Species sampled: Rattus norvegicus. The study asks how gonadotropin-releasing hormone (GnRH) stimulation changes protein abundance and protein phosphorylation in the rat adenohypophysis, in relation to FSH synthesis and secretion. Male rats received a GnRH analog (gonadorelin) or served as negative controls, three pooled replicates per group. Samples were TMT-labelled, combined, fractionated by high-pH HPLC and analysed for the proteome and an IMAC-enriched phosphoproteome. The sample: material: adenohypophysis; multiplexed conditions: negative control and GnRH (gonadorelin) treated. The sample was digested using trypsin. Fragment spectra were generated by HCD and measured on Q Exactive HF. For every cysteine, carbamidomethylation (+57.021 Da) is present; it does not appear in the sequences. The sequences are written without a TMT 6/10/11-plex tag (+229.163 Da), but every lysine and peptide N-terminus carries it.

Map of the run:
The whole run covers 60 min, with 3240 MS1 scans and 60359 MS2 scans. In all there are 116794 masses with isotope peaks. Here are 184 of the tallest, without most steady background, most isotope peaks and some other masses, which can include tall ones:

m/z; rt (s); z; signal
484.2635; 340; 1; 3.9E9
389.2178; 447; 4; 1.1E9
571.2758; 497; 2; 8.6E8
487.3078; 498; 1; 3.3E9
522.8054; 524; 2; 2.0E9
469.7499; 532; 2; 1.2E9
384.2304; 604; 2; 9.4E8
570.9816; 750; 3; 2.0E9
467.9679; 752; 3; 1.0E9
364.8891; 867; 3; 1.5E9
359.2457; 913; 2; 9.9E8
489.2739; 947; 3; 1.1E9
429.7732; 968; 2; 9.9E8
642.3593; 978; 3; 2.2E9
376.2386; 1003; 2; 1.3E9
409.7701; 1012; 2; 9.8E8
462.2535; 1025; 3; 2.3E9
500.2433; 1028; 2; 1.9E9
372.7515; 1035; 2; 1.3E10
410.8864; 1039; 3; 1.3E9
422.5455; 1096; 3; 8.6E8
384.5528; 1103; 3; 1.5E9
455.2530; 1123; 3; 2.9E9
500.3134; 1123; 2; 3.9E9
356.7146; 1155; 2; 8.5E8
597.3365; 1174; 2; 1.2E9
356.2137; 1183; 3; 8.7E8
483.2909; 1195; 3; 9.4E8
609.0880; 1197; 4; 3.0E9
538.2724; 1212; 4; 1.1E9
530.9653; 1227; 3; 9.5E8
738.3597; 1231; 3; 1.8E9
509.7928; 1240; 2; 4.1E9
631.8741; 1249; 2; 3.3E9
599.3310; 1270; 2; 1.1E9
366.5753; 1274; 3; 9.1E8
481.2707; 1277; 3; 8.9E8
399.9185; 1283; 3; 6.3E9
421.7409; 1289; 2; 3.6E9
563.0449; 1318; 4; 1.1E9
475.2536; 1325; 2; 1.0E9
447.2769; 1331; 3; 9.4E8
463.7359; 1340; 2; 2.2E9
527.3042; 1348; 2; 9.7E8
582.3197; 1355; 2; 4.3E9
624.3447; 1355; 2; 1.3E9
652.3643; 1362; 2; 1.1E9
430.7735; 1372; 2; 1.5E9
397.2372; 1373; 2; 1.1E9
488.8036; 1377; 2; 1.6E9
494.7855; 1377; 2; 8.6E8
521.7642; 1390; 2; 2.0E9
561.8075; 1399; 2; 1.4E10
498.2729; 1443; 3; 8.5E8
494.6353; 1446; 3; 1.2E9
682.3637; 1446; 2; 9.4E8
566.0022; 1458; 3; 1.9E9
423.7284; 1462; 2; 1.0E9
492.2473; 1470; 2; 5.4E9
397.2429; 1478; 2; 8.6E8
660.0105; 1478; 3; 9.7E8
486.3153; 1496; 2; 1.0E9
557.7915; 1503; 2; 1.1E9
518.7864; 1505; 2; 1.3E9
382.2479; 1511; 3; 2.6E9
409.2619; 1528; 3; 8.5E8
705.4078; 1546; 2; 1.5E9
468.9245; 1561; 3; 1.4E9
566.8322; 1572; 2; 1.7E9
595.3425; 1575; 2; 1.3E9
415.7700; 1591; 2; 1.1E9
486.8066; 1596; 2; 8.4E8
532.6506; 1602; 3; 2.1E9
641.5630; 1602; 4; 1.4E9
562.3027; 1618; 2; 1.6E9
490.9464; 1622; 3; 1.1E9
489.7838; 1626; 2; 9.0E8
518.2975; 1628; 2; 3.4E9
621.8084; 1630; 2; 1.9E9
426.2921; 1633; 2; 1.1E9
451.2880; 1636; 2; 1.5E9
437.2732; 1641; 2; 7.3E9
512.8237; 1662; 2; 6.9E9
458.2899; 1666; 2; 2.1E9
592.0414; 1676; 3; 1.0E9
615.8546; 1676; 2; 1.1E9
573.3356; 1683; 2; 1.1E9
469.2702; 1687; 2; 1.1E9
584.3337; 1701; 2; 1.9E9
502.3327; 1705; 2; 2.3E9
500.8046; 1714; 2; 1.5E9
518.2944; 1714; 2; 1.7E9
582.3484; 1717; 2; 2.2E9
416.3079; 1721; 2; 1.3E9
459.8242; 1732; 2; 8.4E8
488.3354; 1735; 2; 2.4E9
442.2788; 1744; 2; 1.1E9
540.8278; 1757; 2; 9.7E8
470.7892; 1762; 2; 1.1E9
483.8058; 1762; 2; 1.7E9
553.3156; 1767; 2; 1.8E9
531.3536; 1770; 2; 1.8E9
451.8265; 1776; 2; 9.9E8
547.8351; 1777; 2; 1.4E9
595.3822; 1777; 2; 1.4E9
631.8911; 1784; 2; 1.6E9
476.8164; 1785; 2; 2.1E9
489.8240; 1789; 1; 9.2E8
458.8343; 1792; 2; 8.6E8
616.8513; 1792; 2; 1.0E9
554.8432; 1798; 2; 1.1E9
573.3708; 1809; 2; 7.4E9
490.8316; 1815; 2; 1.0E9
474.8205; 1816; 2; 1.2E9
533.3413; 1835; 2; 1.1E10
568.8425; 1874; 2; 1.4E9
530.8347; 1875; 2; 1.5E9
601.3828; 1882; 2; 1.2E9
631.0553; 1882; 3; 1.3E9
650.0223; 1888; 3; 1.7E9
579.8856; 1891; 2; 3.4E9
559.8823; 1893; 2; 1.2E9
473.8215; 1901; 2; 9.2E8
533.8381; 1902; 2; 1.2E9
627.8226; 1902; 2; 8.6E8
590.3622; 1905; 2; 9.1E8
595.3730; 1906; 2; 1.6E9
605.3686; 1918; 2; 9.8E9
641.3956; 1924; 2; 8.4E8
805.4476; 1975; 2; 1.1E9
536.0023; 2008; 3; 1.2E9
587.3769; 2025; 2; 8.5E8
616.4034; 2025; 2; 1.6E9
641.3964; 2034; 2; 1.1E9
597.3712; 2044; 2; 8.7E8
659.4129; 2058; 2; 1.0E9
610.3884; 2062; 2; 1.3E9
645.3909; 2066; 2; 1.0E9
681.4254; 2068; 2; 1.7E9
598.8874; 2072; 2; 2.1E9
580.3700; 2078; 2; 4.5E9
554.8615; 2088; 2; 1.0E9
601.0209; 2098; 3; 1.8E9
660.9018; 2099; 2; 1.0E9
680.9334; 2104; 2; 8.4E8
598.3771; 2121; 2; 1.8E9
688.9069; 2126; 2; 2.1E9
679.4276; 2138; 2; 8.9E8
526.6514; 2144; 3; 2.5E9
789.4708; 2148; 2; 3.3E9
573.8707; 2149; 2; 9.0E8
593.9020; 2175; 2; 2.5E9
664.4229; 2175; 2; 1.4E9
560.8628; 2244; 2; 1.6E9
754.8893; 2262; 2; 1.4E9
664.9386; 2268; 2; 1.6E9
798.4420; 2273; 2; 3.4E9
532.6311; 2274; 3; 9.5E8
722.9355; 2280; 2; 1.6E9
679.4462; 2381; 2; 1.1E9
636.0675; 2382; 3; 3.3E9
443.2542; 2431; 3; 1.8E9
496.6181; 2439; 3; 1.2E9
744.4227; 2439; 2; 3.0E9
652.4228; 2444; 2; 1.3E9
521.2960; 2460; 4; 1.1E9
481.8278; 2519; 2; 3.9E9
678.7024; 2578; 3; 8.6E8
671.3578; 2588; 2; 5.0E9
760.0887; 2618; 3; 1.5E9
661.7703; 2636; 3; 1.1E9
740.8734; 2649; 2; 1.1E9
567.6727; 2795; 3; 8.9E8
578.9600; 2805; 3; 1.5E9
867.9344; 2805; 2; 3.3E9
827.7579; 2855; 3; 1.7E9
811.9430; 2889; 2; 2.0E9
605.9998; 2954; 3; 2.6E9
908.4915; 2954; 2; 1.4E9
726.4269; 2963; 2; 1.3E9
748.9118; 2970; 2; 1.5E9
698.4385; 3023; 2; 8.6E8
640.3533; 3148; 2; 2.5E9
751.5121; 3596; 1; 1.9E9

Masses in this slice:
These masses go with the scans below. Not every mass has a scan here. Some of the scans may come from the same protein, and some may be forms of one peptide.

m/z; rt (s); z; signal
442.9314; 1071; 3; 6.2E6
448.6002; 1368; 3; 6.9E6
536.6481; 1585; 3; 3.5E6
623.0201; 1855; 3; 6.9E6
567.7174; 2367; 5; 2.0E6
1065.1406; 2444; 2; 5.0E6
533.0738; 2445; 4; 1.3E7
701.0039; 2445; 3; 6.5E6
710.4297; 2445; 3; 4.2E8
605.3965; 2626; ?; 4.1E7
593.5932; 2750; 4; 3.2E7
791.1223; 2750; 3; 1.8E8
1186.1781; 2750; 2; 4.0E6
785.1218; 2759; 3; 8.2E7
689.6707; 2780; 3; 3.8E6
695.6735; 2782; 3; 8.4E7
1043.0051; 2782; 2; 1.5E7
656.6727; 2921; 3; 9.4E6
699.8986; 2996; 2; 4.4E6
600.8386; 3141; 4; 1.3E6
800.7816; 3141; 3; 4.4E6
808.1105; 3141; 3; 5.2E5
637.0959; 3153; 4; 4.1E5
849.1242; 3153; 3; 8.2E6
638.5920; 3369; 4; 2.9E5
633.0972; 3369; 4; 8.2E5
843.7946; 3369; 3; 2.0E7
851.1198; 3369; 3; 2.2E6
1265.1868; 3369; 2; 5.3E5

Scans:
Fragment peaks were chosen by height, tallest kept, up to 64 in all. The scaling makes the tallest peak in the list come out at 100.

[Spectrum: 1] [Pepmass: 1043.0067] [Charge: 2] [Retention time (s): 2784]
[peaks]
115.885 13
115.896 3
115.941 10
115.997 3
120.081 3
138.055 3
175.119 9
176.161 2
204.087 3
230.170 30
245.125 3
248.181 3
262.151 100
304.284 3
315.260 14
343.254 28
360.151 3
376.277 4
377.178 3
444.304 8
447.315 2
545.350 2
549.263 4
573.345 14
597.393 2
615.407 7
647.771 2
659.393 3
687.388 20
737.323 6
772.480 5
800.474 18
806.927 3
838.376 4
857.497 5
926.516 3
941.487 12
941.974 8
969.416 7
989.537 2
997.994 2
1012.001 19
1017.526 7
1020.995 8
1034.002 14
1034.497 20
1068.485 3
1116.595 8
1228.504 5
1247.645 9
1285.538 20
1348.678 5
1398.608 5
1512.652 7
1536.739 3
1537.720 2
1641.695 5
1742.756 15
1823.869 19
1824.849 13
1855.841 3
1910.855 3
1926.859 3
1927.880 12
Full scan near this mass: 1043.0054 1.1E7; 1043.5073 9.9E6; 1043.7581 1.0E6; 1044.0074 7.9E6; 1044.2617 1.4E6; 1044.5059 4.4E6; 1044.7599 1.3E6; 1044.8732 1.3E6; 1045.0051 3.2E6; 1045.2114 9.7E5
ID: ITENIGCVMTGMTADSR (99%)
Peaks accounted for:
y1 175.119
y2 262.151
y3 377.178
y5 549.263
y7 737.323
y8 838.376
y9 969.416
y10 1068.485
y11 1228.504
y12 1285.538
y13 1398.608
y14 1512.652
y15 1641.695
y16 1742.756
b1 343.254
b2 444.304
b3 573.345
b4 687.388
b5 800.474
b6 857.497
b7 1017.526
b8 1116.595
b9 1247.645
b10 1348.678
b12 1536.739
b15 1823.869
b16 1910.855
y2-NH3 245.125
y3-NH3 360.151
a1 315.260
a3 545.350
a4 659.393
a5 772.480
precursor-H2O^2+ 1034.002
precursor-NH3^2+ 1034.497
tag ion 230.170

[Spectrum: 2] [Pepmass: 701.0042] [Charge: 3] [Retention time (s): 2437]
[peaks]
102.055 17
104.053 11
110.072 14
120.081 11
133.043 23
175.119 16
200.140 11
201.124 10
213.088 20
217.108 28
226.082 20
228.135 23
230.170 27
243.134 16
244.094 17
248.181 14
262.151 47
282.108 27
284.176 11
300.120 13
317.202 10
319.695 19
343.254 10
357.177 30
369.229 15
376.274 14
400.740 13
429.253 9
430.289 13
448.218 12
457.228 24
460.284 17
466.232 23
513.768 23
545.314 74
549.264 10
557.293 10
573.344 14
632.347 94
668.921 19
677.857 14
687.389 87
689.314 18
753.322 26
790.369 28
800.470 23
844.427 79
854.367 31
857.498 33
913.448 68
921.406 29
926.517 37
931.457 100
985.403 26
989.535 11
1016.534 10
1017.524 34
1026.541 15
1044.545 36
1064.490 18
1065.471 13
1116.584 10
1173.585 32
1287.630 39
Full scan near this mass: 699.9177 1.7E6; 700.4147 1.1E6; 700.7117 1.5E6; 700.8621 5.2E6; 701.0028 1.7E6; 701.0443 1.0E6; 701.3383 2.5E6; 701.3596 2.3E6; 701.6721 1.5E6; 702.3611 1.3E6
Against scan 1, this peptide measures about 15.99 Da heavier. Shared peaks include that scan's b4, b5, b6, b7, b8, y1, y2 and y5. Moved by the same mass: scan 1's y7 to 753.322, y8 to 854.367, y9 to 985.403.
ID: ITENIGCVMTGM(ox)TADSR (99%)
Peaks accounted for:
y1 175.119
y2 262.151
y4 448.218
y5 549.264
y7 753.322
y8 854.367
y9 985.403
b1 343.254
b3 573.344
b4 687.389
b5 800.470
b6 857.498
b7 1017.524
b8 1116.584
y8-CH4SO 790.369
y9-CH4SO 921.406
a7 989.535
internal ENI 357.177
imm(E) 102.055
imm(M) 104.053
imm(C(cam)) 133.043
tag ion 230.170

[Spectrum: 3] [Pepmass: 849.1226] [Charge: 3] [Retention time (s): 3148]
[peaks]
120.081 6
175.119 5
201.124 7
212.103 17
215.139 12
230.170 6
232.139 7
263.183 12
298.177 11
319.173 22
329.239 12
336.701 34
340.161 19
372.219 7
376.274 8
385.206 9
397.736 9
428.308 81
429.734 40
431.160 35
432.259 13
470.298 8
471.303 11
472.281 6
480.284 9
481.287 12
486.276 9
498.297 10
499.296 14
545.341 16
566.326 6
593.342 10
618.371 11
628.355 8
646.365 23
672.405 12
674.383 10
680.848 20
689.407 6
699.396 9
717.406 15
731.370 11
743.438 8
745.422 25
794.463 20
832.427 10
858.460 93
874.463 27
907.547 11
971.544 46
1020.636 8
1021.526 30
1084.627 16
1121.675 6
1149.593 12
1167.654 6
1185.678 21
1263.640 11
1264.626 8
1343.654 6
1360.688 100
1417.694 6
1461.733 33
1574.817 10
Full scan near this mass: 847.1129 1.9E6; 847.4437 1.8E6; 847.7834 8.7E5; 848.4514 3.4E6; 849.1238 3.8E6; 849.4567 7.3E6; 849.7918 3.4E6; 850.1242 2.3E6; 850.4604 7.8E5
ID: VVPM(ox)ADIITPNQFEAELLSGR (99%)
Peaks accounted for:
y1 175.119
y2 232.139
y3 319.173
y4 432.259
y5 545.341
y6 674.383
y7 745.422
y8 874.463
y9 1021.526
y10 1149.593
y11 1263.640
y12 1360.688
y12^2+ 680.848
y13 1461.733
y13^2+ 731.370
y14 1574.817
b1 329.239
b2 428.308
b5 743.438
b6 858.460
b7 971.544
b8 1084.627
b9 1185.678
y12-NH3 1343.654
b6-CH4SO 794.463
b7-CH4SO 907.547
b8-CH4SO 1020.636
b9-CH4SO 1121.675
internal LS 201.124
internal PN 212.103
internal IT 215.139
internal PNQ 340.161
internal PM(ox)AD 431.160
imm(F) 120.081
tag ion 230.170

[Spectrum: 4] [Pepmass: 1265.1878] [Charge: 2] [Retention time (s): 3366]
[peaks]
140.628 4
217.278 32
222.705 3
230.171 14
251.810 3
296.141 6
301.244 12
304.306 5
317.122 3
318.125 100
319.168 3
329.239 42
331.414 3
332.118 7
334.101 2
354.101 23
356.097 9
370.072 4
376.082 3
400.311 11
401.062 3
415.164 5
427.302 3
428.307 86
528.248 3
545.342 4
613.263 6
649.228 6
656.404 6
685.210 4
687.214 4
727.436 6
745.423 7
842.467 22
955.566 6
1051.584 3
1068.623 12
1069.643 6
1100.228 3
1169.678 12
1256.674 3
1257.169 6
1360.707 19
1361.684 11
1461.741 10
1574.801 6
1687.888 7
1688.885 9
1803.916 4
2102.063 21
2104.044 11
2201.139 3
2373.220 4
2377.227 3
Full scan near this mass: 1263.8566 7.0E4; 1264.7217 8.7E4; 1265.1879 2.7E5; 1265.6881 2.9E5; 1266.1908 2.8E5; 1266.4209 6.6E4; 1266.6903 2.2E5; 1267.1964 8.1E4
Compared with scan 3, the neutral mass is about 15.98 Da lighter. Shared peaks include scan 3's b1, b2, y3, y5, y7, y12, y13 and y14. Moved by the same mass: scan 3's b5 to 727.436, b6 to 842.467, b7 to 955.566, b8 to 1068.623, b9 to 1169.678.
ID: VVPMADIITPNQFEAELLSGR (99%)
Peaks accounted for:
y3 319.168
y5 545.342
y7 745.423
y12 1360.707
y13 1461.741
y14 1574.801
y15 1687.888
y19 2102.063
y20 2201.139
b1 329.239
b2 428.307
b4 656.404
b5 727.436
b6 842.467
b7 955.566
b8 1068.623
b9 1169.678
a1 301.244
a2 400.311
precursor-NH3^2+ 1256.674
internal PMAD 415.164
internal PMADI 528.248
tag ion 230.171
precursor-NH3^2+ 13C 1257.169
y15 13C 1688.885

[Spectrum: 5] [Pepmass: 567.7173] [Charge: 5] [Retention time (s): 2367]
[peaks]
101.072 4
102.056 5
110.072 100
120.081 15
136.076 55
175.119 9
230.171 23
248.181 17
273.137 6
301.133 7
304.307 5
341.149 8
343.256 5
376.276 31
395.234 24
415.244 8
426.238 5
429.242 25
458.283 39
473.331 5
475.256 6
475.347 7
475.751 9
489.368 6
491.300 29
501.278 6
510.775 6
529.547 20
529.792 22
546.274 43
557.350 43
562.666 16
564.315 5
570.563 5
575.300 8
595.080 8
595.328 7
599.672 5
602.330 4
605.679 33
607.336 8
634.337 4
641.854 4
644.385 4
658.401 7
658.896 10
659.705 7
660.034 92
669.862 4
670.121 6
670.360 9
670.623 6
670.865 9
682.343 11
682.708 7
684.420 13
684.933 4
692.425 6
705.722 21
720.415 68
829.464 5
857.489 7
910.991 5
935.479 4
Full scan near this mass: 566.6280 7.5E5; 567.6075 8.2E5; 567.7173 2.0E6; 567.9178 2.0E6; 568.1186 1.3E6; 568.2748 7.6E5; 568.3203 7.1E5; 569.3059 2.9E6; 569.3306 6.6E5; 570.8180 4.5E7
ID: IDVYHYEVDIKPDKCPR (99%)
Peaks accounted for:
y1 175.119
y4^2+ 395.234
y6^2+ 501.278
y8^3+ 491.300
y10^3+ 562.666
y11^3+ 605.679
y12^3+ 660.034
y13^3+ 705.722
b1 343.256
b2 458.283
b3 557.350
b4 720.415
b5^2+ 429.242
b6^2+ 510.775
b7^2+ 575.300
b9^2+ 682.343
b13^3+ 682.708
a4 692.425
precursor-NH3^5+ 564.315
internal YH-CO 273.137
internal YH 301.133
imm(E) 102.056
imm(H) 110.072
imm(Y) 136.076
tag ion 230.171

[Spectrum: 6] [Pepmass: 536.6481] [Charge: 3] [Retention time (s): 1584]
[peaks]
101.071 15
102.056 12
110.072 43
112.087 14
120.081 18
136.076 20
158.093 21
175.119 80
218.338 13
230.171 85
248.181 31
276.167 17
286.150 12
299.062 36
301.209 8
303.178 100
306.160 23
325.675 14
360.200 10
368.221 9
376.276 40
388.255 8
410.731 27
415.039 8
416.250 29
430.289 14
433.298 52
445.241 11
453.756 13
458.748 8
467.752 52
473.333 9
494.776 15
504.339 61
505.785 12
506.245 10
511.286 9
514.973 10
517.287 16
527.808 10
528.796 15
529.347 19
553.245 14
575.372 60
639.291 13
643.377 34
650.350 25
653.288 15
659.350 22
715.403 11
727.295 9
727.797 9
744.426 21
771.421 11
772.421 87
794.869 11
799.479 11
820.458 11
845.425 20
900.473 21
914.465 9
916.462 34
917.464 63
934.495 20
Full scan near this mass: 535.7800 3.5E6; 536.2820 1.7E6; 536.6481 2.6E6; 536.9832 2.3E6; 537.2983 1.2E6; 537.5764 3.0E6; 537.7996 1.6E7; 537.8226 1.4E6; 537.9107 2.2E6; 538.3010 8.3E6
ID: AREAYNQGLK (85%) / other (15%)
Peaks accounted for:
y1 376.276
b1 301.209
b5 820.458
b5^2+ 410.731
b6 934.495
b6^2+ 467.752
b6-NH3 917.464
b6-H2O^2+ 458.748
imm(Q) 101.071
imm(E) 102.056
imm(R-NH3) 112.087
imm(Y) 136.076
tag ion 230.171

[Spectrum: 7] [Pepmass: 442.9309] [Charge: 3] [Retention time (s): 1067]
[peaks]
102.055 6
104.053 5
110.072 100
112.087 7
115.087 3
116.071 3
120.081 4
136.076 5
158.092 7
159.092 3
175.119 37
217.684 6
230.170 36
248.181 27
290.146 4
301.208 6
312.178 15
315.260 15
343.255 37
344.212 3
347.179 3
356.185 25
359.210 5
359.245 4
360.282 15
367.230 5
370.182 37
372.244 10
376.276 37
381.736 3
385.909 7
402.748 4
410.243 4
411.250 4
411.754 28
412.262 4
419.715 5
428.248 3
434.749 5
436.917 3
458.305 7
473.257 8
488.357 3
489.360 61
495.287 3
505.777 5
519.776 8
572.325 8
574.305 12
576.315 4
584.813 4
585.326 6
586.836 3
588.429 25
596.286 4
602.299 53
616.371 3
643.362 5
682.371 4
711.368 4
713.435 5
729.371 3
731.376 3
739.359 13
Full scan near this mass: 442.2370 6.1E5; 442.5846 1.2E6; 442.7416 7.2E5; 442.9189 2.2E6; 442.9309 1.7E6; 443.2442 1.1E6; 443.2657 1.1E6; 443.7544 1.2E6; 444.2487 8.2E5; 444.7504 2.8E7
ID: ENEHVLK (99%)
Peaks accounted for:
y1 376.276
y2 489.360
y3 588.429
b1 359.210
b2 473.257
b3 602.299
b4 739.359
b4^2+ 370.182
b5^2+ 419.715
a3 574.305
a4 711.368
imm(E) 102.055
imm(H) 110.072
tag ion 230.170

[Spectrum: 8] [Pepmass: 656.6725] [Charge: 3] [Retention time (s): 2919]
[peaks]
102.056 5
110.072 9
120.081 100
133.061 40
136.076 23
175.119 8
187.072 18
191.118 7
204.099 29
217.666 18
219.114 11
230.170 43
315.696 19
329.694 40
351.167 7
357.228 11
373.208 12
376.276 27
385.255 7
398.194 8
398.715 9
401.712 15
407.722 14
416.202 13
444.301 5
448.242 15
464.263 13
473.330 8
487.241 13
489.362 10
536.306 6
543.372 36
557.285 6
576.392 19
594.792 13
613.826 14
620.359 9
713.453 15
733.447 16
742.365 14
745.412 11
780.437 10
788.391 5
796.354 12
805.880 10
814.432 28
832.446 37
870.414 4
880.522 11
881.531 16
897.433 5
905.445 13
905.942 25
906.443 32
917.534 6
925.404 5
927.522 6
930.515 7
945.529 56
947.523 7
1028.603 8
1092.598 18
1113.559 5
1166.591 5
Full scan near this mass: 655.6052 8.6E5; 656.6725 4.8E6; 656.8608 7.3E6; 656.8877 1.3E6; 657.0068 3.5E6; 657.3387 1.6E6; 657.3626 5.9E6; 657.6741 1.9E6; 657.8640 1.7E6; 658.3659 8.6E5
ID: YGYEIPVDMLCK, carrying a sodium ion in place of a proton (+21.982 Da) at an undetermined site (40%) / other (60%)
Peaks accounted for:
y1 376.276
y2 536.306
y4 780.437
y7 1113.559
y7^2+ 557.285
y8^2+ 613.826
y11^2+ 788.391
b4 742.365
imm(E) 102.056
imm(Y) 136.076
tag ion 230.170

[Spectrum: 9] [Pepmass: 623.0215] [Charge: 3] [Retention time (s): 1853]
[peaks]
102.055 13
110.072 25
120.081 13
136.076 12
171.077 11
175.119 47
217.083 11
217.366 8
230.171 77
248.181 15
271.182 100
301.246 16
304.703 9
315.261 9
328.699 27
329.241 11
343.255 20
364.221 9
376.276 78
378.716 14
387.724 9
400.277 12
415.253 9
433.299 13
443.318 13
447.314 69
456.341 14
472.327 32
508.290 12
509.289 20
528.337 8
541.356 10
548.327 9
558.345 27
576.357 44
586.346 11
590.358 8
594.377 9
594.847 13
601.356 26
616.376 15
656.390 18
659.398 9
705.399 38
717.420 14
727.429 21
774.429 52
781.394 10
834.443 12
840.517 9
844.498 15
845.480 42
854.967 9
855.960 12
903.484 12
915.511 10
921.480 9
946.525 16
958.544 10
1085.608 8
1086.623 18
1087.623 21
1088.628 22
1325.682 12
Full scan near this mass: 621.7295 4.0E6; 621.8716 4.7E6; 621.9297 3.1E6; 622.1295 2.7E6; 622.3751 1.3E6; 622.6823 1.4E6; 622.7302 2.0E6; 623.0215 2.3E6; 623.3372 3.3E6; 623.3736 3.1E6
ID: GQIQALASPDDPIRR with an M+1 precursor (99%)
Peaks accounted for:
y1 175.119
y4 541.356
y4^2+ 271.182
y5^2+ 328.699
b2 415.253
b3 528.337
b4 656.390
b5 727.429
b6 840.517
b11 1325.682
tag ion 230.171

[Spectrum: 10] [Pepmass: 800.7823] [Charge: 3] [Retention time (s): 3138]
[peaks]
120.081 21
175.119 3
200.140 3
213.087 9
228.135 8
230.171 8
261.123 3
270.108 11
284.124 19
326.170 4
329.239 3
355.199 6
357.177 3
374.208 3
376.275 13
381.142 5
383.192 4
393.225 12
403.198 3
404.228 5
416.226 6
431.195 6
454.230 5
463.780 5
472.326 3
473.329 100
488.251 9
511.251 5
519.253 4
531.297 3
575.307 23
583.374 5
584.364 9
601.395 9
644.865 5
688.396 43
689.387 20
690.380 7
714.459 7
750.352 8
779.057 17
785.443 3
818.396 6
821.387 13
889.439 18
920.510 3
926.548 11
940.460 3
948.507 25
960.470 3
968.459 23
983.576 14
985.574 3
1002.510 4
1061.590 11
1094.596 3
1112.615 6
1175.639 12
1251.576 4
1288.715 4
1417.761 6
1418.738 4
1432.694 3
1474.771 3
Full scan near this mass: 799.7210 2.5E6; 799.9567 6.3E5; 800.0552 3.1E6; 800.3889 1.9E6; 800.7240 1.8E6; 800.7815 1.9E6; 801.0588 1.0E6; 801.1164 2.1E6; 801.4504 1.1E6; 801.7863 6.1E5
ID: VMDIPYLNLEGPDLQPK (99%)
Peaks accounted for:
y1 376.275
y2 473.329
y3 601.395
y6 926.548
y6^2+ 463.780
y7 983.576
y8 1112.615
b1 329.239
b3 575.307
b4 688.396
b5 785.443
b6 948.507
b7 1061.590
b8 1175.639
b9 1288.715
b10 1417.761
b11 1474.771
y3-H2O 583.374
y3-NH3 584.364
y8-H2O 1094.596
a6 920.510
internal LN-CO 200.140
internal PD 213.087
internal LN 228.135
internal PY 261.123
internal GPD 270.108
internal EGP 284.124
internal DIP 326.170
internal NLE 357.177
internal IPY 374.208
internal GPDL 383.192
internal PDLQ 454.230
internal PYLN 488.251
tag ion 230.171

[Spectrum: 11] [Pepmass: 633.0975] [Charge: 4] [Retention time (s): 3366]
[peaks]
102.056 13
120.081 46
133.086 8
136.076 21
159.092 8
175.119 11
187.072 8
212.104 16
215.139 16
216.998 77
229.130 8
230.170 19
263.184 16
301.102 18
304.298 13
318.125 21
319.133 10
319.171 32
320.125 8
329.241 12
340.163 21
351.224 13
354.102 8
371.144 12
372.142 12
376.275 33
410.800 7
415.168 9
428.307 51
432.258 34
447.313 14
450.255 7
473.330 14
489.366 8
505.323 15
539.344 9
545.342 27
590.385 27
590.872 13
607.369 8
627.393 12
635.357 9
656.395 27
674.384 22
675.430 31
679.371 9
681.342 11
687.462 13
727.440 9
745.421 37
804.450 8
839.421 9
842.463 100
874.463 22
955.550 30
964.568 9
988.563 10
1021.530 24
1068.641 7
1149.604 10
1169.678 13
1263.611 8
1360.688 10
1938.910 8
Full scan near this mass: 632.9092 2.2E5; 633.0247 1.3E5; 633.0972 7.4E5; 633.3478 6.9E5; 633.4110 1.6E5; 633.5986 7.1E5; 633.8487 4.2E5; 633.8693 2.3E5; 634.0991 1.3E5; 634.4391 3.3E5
Same neutral mass as scan 4, in a different charge state and at about the same time. The peaks in common include scan 4's b6, b7, b8, b9, y3, y5, y7 and y12.
ID: VVPMADIITPNQFEAELLSGR (99%)
Peaks accounted for:
y1 175.119
y3 319.171
y4 432.258
y5 545.342
y6 674.384
y7 745.421
y8 874.463
y9 1021.530
y10 1149.604
y12 1360.688
b1 329.241
b2 428.307
b4 656.395
b5 727.440
b6 842.463
b7 955.550
b8 1068.641
b9 1169.678
internal AD 187.072
internal PN 212.104
internal IT 215.139
internal PNQ 340.163
internal PMAD 415.168
imm(E) 102.056
imm(F) 120.081
tag ion 230.170

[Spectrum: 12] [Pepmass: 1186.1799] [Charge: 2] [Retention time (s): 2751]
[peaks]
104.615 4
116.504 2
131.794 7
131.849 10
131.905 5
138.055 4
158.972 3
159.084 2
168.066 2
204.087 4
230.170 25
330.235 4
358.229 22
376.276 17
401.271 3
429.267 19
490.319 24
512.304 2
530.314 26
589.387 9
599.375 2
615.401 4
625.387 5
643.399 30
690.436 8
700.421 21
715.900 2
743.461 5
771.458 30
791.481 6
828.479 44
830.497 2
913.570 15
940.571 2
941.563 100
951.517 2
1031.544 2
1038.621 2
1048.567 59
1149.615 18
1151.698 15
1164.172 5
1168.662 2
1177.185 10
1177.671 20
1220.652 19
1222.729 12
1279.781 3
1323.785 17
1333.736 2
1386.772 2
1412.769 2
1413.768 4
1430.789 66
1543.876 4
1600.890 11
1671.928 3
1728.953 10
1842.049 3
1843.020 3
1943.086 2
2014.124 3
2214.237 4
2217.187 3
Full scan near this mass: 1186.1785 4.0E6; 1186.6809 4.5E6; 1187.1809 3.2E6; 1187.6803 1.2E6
ID: QATLGAGLPIATPCTTVNK (99%)
Peaks accounted for:
y1 376.276
y2 490.319
y3 589.387
y4 690.436
y5 791.481
y6 951.517
y7 1048.567
y8 1149.615
y9 1220.652
y10 1333.736
y11 1430.789
y11^2+ 715.900
y12 1543.876
y13 1600.890
y14 1671.928
y15 1728.953
y16 1842.049
y17 1943.086
y18 2014.124
b1 358.229
b2 429.267
b3 530.314
b4 643.399
b5 700.421
b6 771.458
b7 828.479
b8 941.563
b9 1038.621
b10 1151.698
b11 1222.729
b12 1323.785
y7-NH3 1031.544
y11-H2O 1412.769
y11-NH3 1413.768
b3-H2O 512.304
b4-H2O 625.387
a1 330.235
a2 401.271
a4 615.401
a6 743.461
a8 913.570
precursor-NH3^2+ 1177.671
tag ion 230.170

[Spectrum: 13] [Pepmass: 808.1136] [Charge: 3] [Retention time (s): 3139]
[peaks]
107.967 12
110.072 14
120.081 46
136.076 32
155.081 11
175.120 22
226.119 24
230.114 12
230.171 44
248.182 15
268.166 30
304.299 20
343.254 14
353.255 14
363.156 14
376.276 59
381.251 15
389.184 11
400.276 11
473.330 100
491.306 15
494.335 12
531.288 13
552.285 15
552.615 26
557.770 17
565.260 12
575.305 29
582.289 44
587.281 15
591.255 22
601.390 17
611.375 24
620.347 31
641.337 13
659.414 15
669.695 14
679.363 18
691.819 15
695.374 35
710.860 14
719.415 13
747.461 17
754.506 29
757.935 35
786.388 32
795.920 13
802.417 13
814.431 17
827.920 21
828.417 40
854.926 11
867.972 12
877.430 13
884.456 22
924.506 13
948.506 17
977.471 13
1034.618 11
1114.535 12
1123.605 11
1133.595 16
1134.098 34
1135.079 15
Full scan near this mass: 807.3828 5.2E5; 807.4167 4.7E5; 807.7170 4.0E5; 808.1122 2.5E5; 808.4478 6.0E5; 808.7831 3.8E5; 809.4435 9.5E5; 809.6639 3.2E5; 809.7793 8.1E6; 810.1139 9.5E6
ID: VMDIPYLNLEGPDLQPK with a sodium ion in place of a proton (+21.982 Da); the site is not settled (30%) / HGLPLGTQSSGRGGSLVRGSGGR (15%) / other (55%)
Fragments explained for the first candidate:
y1 376.276
y2 473.330
y3 601.390
y13^2+ 867.972
y14^2+ 924.506
b3 575.305
b6 948.506
imm(Y) 136.076
tag ion 230.171

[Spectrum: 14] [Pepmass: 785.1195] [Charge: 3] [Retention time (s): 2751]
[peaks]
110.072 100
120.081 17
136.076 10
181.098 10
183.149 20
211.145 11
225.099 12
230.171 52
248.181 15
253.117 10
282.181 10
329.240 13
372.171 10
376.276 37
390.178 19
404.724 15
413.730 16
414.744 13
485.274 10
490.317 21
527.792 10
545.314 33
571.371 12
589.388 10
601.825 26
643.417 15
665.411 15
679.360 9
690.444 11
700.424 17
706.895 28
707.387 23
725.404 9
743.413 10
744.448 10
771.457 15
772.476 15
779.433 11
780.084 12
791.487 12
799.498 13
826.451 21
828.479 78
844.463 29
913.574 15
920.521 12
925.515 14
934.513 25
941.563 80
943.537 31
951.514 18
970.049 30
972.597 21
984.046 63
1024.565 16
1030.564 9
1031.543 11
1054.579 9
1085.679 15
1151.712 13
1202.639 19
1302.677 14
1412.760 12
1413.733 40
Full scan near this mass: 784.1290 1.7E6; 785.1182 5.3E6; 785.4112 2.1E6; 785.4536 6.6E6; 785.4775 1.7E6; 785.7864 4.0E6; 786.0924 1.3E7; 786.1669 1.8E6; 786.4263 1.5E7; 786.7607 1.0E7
Against scan 12, this peptide measures about 18.01 Da lighter. Recurring here: that scan's b8, b10, y1, y2, y3, y4, y5 and y6. Shifted by that mass, divided by the ion's charge: that scan's y9 to 1202.639, y11 to 1412.760, y11^2+ to 706.895.
ID: QATLGAGLPIAT(-h2o)PCTTVNK (85%) / other (15%)
Peaks accounted for:
y1 376.276
y2 490.317
y3 589.388
y4 690.444
y5 791.487
y6 951.514
y9 1202.639
y9^2+ 601.825
y11 1412.760
y11^2+ 706.895
b5 700.424
b6 771.457
b7 828.479
b8 941.563
b10 1151.712
y7-H2O 1030.564
y7-NH3 1031.543
a8 913.574
precursor-NH3^3+ 779.433
internal PIA 282.181
tag ion 230.171

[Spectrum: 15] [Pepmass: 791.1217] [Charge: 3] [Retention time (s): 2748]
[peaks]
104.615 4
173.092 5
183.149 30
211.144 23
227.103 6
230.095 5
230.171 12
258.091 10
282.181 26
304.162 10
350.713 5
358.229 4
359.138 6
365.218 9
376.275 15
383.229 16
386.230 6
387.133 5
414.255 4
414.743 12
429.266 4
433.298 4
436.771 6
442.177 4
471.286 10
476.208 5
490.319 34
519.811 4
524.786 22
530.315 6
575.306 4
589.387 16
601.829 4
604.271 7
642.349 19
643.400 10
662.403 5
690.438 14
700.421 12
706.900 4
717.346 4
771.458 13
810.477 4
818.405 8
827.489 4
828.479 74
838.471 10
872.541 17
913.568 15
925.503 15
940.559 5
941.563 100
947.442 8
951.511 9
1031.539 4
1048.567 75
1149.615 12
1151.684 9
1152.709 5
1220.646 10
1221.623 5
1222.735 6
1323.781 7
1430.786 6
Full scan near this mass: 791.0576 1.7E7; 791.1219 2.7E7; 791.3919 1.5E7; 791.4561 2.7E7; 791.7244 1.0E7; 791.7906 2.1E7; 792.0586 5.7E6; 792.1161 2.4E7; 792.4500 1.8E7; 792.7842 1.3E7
Same neutral mass as scan 12, at another charge and at about the same time. Recurring here: that scan's y2, y3, y4, y6, y7, y8, y9 and y11.
ID: QATLGAGLPIATPCTTVNK (99%)
Peaks accounted for:
y1 376.275
y2 490.319
y3 589.387
y4 690.438
y6 951.511
y7 1048.567
y7^2+ 524.786
y8 1149.615
y8^2+ 575.306
y9 1220.646
y11 1430.786
b1 358.229
b2 429.266
b3 530.315
b4 643.400
b5 700.421
b6 771.458
b7 828.479
b8 941.563
b11 1222.735
b12 1323.781
y7-NH3 1031.539
y9-H2O^2+ 601.829
y11-H2O^2+ 706.900
a8 913.568
internal AT 173.092
internal LP-CO 183.149
internal LP 211.144
internal PC-CO 230.095
internal PC 258.091
internal PIA 282.181
internal TPC 359.138
internal PIAT 383.229
tag ion 230.171

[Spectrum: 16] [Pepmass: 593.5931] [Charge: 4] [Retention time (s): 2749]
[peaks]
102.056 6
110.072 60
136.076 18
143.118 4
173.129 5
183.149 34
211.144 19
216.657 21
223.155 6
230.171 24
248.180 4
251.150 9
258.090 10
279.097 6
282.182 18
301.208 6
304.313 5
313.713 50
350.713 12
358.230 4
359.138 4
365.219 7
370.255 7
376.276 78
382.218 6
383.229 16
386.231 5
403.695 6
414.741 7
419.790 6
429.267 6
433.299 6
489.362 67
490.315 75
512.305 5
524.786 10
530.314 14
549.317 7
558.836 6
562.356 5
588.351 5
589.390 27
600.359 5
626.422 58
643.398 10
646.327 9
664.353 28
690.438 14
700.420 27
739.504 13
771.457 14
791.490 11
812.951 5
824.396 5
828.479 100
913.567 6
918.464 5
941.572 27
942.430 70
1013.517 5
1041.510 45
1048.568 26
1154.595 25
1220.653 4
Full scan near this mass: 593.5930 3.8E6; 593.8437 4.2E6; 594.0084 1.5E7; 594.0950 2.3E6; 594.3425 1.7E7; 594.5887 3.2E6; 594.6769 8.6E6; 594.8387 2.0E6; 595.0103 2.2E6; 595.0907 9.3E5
The same neutral mass as scan 15, in a different charge state and at about the same time. The peaks in common include scan 15's b8, y1, y2, y3, y4, y7, y7^2+ and y9.
ID: QATLGAGLPIATPCTTVNK (99%)
Peaks accounted for:
y1 376.276
y2 490.315
y3 589.390
y4 690.438
y5 791.490
y7 1048.568
y7^2+ 524.786
y9 1220.653
b1 358.230
b2 429.267
b3 530.314
b4 643.398
b5 700.420
b6 771.457
b7 828.479
b8 941.572
b3-H2O 512.305
a8 913.567
internal PIA 282.182
internal TPC 359.138
internal PIAT 383.229
tag ion 230.171
Probable second peptide in the scan: AFTDYDVIHLK, 3+, precursor 594.01. Ions: y2 489.362, y3 626.422, b4 664.353, y4 739.504, b7 1041.510, b8 1154.595

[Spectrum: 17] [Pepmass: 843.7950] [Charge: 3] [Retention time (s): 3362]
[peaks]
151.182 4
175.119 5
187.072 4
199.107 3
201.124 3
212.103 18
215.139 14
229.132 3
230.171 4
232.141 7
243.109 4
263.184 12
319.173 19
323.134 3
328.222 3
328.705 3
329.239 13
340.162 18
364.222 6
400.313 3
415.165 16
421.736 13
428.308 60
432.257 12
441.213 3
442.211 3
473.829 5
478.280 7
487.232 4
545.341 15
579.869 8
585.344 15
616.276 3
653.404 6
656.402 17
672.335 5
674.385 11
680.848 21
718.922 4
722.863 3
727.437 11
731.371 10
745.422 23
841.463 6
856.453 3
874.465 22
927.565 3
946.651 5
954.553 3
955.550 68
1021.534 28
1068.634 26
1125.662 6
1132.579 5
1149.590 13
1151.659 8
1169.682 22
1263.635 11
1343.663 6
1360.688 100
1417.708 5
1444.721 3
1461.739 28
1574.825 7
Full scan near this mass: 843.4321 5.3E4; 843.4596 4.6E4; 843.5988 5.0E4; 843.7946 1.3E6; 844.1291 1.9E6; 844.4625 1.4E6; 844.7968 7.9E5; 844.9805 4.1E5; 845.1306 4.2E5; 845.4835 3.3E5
Same neutral mass as scan 4, in a different charge state and at about the same time. Shared peaks include that scan's b8, b9, y3, y5, y7, y12, y13 and y14.
ID: VVPMADIITPNQFEAELLSGR (99%)
Peaks accounted for:
y1 175.119
y2 232.141
y3 319.173
y4 432.257
y5 545.341
y6 674.385
y7 745.422
y8 874.465
y9 1021.534
y10 1149.590
y11 1263.635
y12 1360.688
y12^2+ 680.848
y13 1461.739
y13^2+ 731.371
y14 1574.825
b1 329.239
b2 428.308
b4 656.402
b5 727.437
b7 955.550
b8 1068.634
b9 1169.682
y8-H2O 856.453
y12-NH3 1343.663
y12-NH3^2+ 672.335
y13-NH3 1444.721
y13-NH3^2+ 722.863
a2 400.313
internal AD 187.072
internal TP 199.107
internal LS 201.124
internal PN 212.103
internal IT 215.139
internal NQ 243.109
internal IIT 328.222
internal PNQ 340.162
internal PMAD 415.165
internal TPNQ 441.213
internal PNQF 487.232
internal PNQFE 616.276
tag ion 230.171

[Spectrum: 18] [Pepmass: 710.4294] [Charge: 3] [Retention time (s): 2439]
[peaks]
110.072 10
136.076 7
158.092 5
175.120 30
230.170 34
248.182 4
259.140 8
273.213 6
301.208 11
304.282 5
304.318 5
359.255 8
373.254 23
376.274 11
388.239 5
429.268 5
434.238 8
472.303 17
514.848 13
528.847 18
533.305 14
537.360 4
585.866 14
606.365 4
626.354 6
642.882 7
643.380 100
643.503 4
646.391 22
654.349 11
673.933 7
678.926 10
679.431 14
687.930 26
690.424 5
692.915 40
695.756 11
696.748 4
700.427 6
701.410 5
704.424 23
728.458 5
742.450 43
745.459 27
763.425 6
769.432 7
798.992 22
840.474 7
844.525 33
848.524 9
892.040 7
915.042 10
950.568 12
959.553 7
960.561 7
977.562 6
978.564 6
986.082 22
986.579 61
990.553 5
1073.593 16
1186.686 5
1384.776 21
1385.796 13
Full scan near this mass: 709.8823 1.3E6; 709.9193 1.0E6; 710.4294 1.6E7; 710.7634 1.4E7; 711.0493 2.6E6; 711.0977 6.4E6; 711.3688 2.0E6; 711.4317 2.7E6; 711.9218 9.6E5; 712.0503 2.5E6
ID: ASKPTLNDVVIVSATR (99%)
Peaks accounted for:
y1 175.120
y4 434.238
y5 533.305
y6 646.391
y7 745.459
y8 844.525
y9 959.553
y10 1073.593
y11 1186.686
y13 1384.776
y15^2+ 915.042
b1 301.208
b2 388.239
b3^2+ 373.254
b5^2+ 472.303
b6^2+ 528.847
b7^2+ 585.866
b8^2+ 643.380
b9^2+ 692.915
b10^2+ 742.450
b11^2+ 798.992
b12^2+ 848.524
b13^2+ 892.040
y1-NH3 158.092
y2-NH3 259.140
a1 273.213
precursor-H2O^3+ 704.424
tag ion 230.170
y9 13C 960.561

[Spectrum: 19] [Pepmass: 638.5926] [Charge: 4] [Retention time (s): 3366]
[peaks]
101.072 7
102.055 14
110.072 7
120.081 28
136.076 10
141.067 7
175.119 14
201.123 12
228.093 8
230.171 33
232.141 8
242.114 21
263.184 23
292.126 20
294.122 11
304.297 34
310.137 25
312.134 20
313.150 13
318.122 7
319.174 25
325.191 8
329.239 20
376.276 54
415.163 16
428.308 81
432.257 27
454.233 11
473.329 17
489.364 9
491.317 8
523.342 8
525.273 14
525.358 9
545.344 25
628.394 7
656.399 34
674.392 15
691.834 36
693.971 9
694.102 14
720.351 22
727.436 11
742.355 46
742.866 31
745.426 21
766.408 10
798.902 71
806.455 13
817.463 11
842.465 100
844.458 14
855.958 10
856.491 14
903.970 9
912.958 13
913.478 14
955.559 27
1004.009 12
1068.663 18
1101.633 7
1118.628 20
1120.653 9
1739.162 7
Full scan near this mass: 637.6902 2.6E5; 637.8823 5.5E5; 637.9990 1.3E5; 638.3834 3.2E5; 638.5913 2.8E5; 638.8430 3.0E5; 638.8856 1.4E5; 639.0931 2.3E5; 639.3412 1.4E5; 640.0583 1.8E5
Compared with scan 17, this peptide measures about 21.98 Da heavier. Recurring here: that scan's b7, y1, y2, y3, y4, y5, y6 and y7. Moved by the same mass, divided by the ion's charge: that scan's y12^2+ to 691.834, y13^2+ to 742.355.
ID: VVPMADIITPNQFEAELLSGR and a sodium ion in place of a proton (+21.982 Da), position not fixed by the fragments (90%)
Peaks accounted for:
y1 175.119
y2 232.141
y3 319.174
y4 432.257
y5 545.344
y6 674.392
y7 745.426
y12^2+ 691.834
y13^2+ 742.355
y14^2+ 798.902
y16^2+ 912.958
b1 329.239
b2 428.308
b3 525.358
b4 656.399
b5 727.436
b6 842.465
b7 955.559
y16-H2O^2+ 903.970
internal LS 201.123
internal TPN 313.150
internal PMAD 415.163
imm(Q) 101.072
imm(E) 102.055
imm(F) 120.081
tag ion 230.171

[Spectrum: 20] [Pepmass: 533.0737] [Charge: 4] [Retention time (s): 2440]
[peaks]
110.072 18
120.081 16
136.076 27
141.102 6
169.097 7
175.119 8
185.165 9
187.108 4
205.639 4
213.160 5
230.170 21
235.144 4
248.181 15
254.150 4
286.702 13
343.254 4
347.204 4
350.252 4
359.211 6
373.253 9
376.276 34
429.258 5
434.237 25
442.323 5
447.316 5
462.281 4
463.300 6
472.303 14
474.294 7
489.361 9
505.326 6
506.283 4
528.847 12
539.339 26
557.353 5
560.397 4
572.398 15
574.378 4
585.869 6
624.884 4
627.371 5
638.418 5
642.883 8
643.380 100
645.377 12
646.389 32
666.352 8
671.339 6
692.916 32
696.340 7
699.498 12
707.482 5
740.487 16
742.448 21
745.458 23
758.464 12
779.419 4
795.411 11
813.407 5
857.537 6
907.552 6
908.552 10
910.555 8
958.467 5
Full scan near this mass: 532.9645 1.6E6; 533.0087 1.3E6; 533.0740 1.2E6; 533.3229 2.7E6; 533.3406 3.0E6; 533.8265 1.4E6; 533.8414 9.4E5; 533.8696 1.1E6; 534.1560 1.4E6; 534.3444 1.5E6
Same neutral mass as scan 18, in a different charge state and at about the same time. Recurring here: scan 18's b7^2+, b8^2+, b9^2+, b10^2+, y1, y4, y6 and y7.
ID: ASKPTLNDVVIVSATR (99%)
Peaks accounted for:
y1 175.119
y3 347.204
y4 434.237
y6 646.389
y7 745.458
b3^2+ 373.253
b5^2+ 472.303
b6^2+ 528.847
b7^2+ 585.869
b8^2+ 643.380
b9^2+ 692.916
b10^2+ 742.448
b5-H2O^2+ 463.300
tag ion 230.170

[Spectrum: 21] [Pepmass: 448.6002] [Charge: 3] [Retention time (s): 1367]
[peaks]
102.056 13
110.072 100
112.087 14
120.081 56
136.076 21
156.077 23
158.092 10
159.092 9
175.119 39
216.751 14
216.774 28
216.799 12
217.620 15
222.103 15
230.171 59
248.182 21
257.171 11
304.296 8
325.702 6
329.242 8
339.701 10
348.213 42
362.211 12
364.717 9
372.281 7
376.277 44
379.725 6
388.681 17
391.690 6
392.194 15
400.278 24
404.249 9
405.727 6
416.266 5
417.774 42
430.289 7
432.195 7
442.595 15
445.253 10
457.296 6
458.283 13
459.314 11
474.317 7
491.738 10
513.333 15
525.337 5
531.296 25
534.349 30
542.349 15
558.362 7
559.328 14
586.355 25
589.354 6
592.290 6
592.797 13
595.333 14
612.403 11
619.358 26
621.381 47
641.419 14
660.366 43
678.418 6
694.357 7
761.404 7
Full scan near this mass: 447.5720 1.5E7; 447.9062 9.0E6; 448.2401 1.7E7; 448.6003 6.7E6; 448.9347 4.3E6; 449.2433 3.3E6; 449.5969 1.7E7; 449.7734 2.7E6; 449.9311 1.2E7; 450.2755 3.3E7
ID: GLWHSSAK (95%)
Peaks accounted for:
y1 376.277
y3 534.349
y4 621.381
y5^2+ 379.725
b2 400.278
b3 586.355
b4^2+ 362.211
b5^2+ 405.727
y2-NH3 430.289
a2 372.281
a3 558.362
precursor-H2O^3+ 442.595
imm(H) 110.072
imm(W) 159.092
tag ion 230.171

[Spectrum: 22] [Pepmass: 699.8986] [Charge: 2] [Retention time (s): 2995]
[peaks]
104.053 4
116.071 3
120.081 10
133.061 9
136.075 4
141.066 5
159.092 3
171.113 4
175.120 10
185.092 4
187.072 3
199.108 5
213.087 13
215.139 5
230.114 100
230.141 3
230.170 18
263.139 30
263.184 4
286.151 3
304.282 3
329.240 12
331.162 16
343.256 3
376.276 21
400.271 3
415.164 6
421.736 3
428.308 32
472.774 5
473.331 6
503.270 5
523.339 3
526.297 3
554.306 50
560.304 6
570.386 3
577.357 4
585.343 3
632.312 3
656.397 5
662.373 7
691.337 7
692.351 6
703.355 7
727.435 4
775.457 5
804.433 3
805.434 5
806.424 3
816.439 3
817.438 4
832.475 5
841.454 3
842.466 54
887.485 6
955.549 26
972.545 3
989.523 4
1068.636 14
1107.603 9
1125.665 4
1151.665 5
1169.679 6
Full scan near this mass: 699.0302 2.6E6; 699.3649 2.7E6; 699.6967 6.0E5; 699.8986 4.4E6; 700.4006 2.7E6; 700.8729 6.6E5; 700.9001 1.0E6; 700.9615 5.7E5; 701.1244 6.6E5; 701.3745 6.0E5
Compared with scan 11, this peptide measures about 1130.58 Da lighter. Recurring here: that scan's b1, b2, b4, b5, b6, b7, b8 and b9. Shifted by that mass: that scan's y12 to 230.114 (y2 here).
ID: VVPMADIITPN (99%)
Peaks accounted for:
y1 133.061
y2 230.114
y3 331.162
b1 329.240
b2 428.308
b4 656.397
b5 727.435
b6 842.466
b7 955.549
b8 1068.636
b9 1169.679
y2-NH3 213.087
b9-H2O 1151.665
internal TP-CO 171.113
internal AD 187.072
internal TP 199.108
internal IT 215.139
internal PMAD 415.164
imm(M) 104.053
tag ion 230.170

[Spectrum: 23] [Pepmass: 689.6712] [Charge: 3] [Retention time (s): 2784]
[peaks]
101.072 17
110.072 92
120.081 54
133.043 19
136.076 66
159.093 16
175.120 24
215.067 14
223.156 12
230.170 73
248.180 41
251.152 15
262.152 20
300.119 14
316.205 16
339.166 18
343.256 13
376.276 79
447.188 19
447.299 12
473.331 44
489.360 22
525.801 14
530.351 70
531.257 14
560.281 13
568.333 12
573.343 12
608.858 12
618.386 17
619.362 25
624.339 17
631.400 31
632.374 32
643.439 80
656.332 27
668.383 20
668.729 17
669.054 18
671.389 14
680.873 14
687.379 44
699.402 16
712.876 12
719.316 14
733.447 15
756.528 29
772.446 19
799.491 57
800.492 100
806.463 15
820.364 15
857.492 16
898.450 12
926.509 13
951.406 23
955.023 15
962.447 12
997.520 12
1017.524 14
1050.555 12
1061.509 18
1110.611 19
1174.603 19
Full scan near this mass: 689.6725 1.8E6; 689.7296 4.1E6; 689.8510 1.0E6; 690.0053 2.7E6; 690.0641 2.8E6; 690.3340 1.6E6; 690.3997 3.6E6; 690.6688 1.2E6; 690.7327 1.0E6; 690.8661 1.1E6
ID: ITENIGCVMTGMT(-h2o)ADSR (25%) / ITENIGCVMTGMTAD(-h2o)SR (15%) / other (60%)
Fragments explained for the first candidate:
y1 175.120
y2 262.152
y5 531.257
y7 719.316
y8 820.364
y9 951.406
b1 343.256
b3 573.343
b4 687.379
b6 857.492
b7 1017.524
imm(C(cam)) 133.043
tag ion 230.170

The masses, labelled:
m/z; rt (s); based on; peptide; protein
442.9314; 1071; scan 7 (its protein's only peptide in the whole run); ENEHVLK; Dpy19l4 (rests on one peptide)
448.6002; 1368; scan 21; GLWHSSAK; Xpot
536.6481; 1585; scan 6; AREAYNQGLK; Prpf6
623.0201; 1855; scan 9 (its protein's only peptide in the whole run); GQIQALASPDDPIRR with an M+1 precursor; Tcp11l1 (rests on one peptide)
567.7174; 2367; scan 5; IDVYHYEVDIKPDKCPR; a variant or close relative of Ago3
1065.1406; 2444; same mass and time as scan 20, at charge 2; ASKPTLNDVVIVSATR; Acat1
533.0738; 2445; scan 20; ASKPTLNDVVIVSATR; Acat1
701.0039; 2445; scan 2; ITENIGCVMTGM(ox)TADSR; Psma6
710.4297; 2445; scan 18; ASKPTLNDVVIVSATR; Acat1
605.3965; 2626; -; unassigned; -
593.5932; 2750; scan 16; QATLGAGLPIATPCTTVNK; Acat1
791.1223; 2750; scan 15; QATLGAGLPIATPCTTVNK; Acat1
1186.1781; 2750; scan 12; QATLGAGLPIATPCTTVNK; Acat1
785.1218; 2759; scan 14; QATLGAGLPIAT(-h2o)PCTTVNK; Acat1
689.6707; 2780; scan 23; ITENIGCVMTGMT(-h2o)ADSR (only a guess); Psma6, if the peptide is right
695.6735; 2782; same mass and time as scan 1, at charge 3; ITENIGCVMTGMTADSR; Psma6
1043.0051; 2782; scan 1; ITENIGCVMTGMTADSR; Psma6
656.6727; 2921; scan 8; YGYEIPVDMLCK with a sodium ion in place of a proton (+21.982 Da) (unlocalised) (only a guess); Psma6, if the peptide is right
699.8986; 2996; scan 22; VVPMADIITPN; Pdxk
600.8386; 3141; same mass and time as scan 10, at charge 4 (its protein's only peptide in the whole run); VMDIPYLNLEGPDLQPK; Parn (rests on one peptide)
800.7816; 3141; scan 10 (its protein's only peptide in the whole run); VMDIPYLNLEGPDLQPK; Parn (rests on one peptide)
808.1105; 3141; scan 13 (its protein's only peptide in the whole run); VMDIPYLNLEGPDLQPK + a sodium ion in place of a proton (+21.982 Da) (site open) (only a guess); Parn, if the peptide is right (rests on one peptide)
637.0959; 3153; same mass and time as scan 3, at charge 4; VVPM(ox)ADIITPNQFEAELLSGR; Pdxk
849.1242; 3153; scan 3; VVPM(ox)ADIITPNQFEAELLSGR; Pdxk
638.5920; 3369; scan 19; VVPMADIITPNQFEAELLSGR + a sodium ion in place of a proton (+21.982 Da) (site open); Pdxk
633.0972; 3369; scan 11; VVPMADIITPNQFEAELLSGR; Pdxk
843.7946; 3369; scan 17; VVPMADIITPNQFEAELLSGR; Pdxk
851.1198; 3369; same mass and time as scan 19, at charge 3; VVPMADIITPNQFEAELLSGR and a sodium ion in place of a proton (+21.982 Da), position not fixed by the fragments; Pdxk
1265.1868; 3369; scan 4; VVPMADIITPNQFEAELLSGR; Pdxk

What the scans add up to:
- Scans 3, 4, 11, 17, 19 and 22: 2 peptides of Pyridoxal kinase (Pdxk, O35331). These scans cover residues 140-160 of its 312 residues.
- Scans 12, 14, 15, 16, 18 and 20: 2 peptides of Acetyl-CoA acetyltransferase, mitochondrial (Acat1, P17764). These scans cover residues 31-46 and 103-121 of its 424 residues.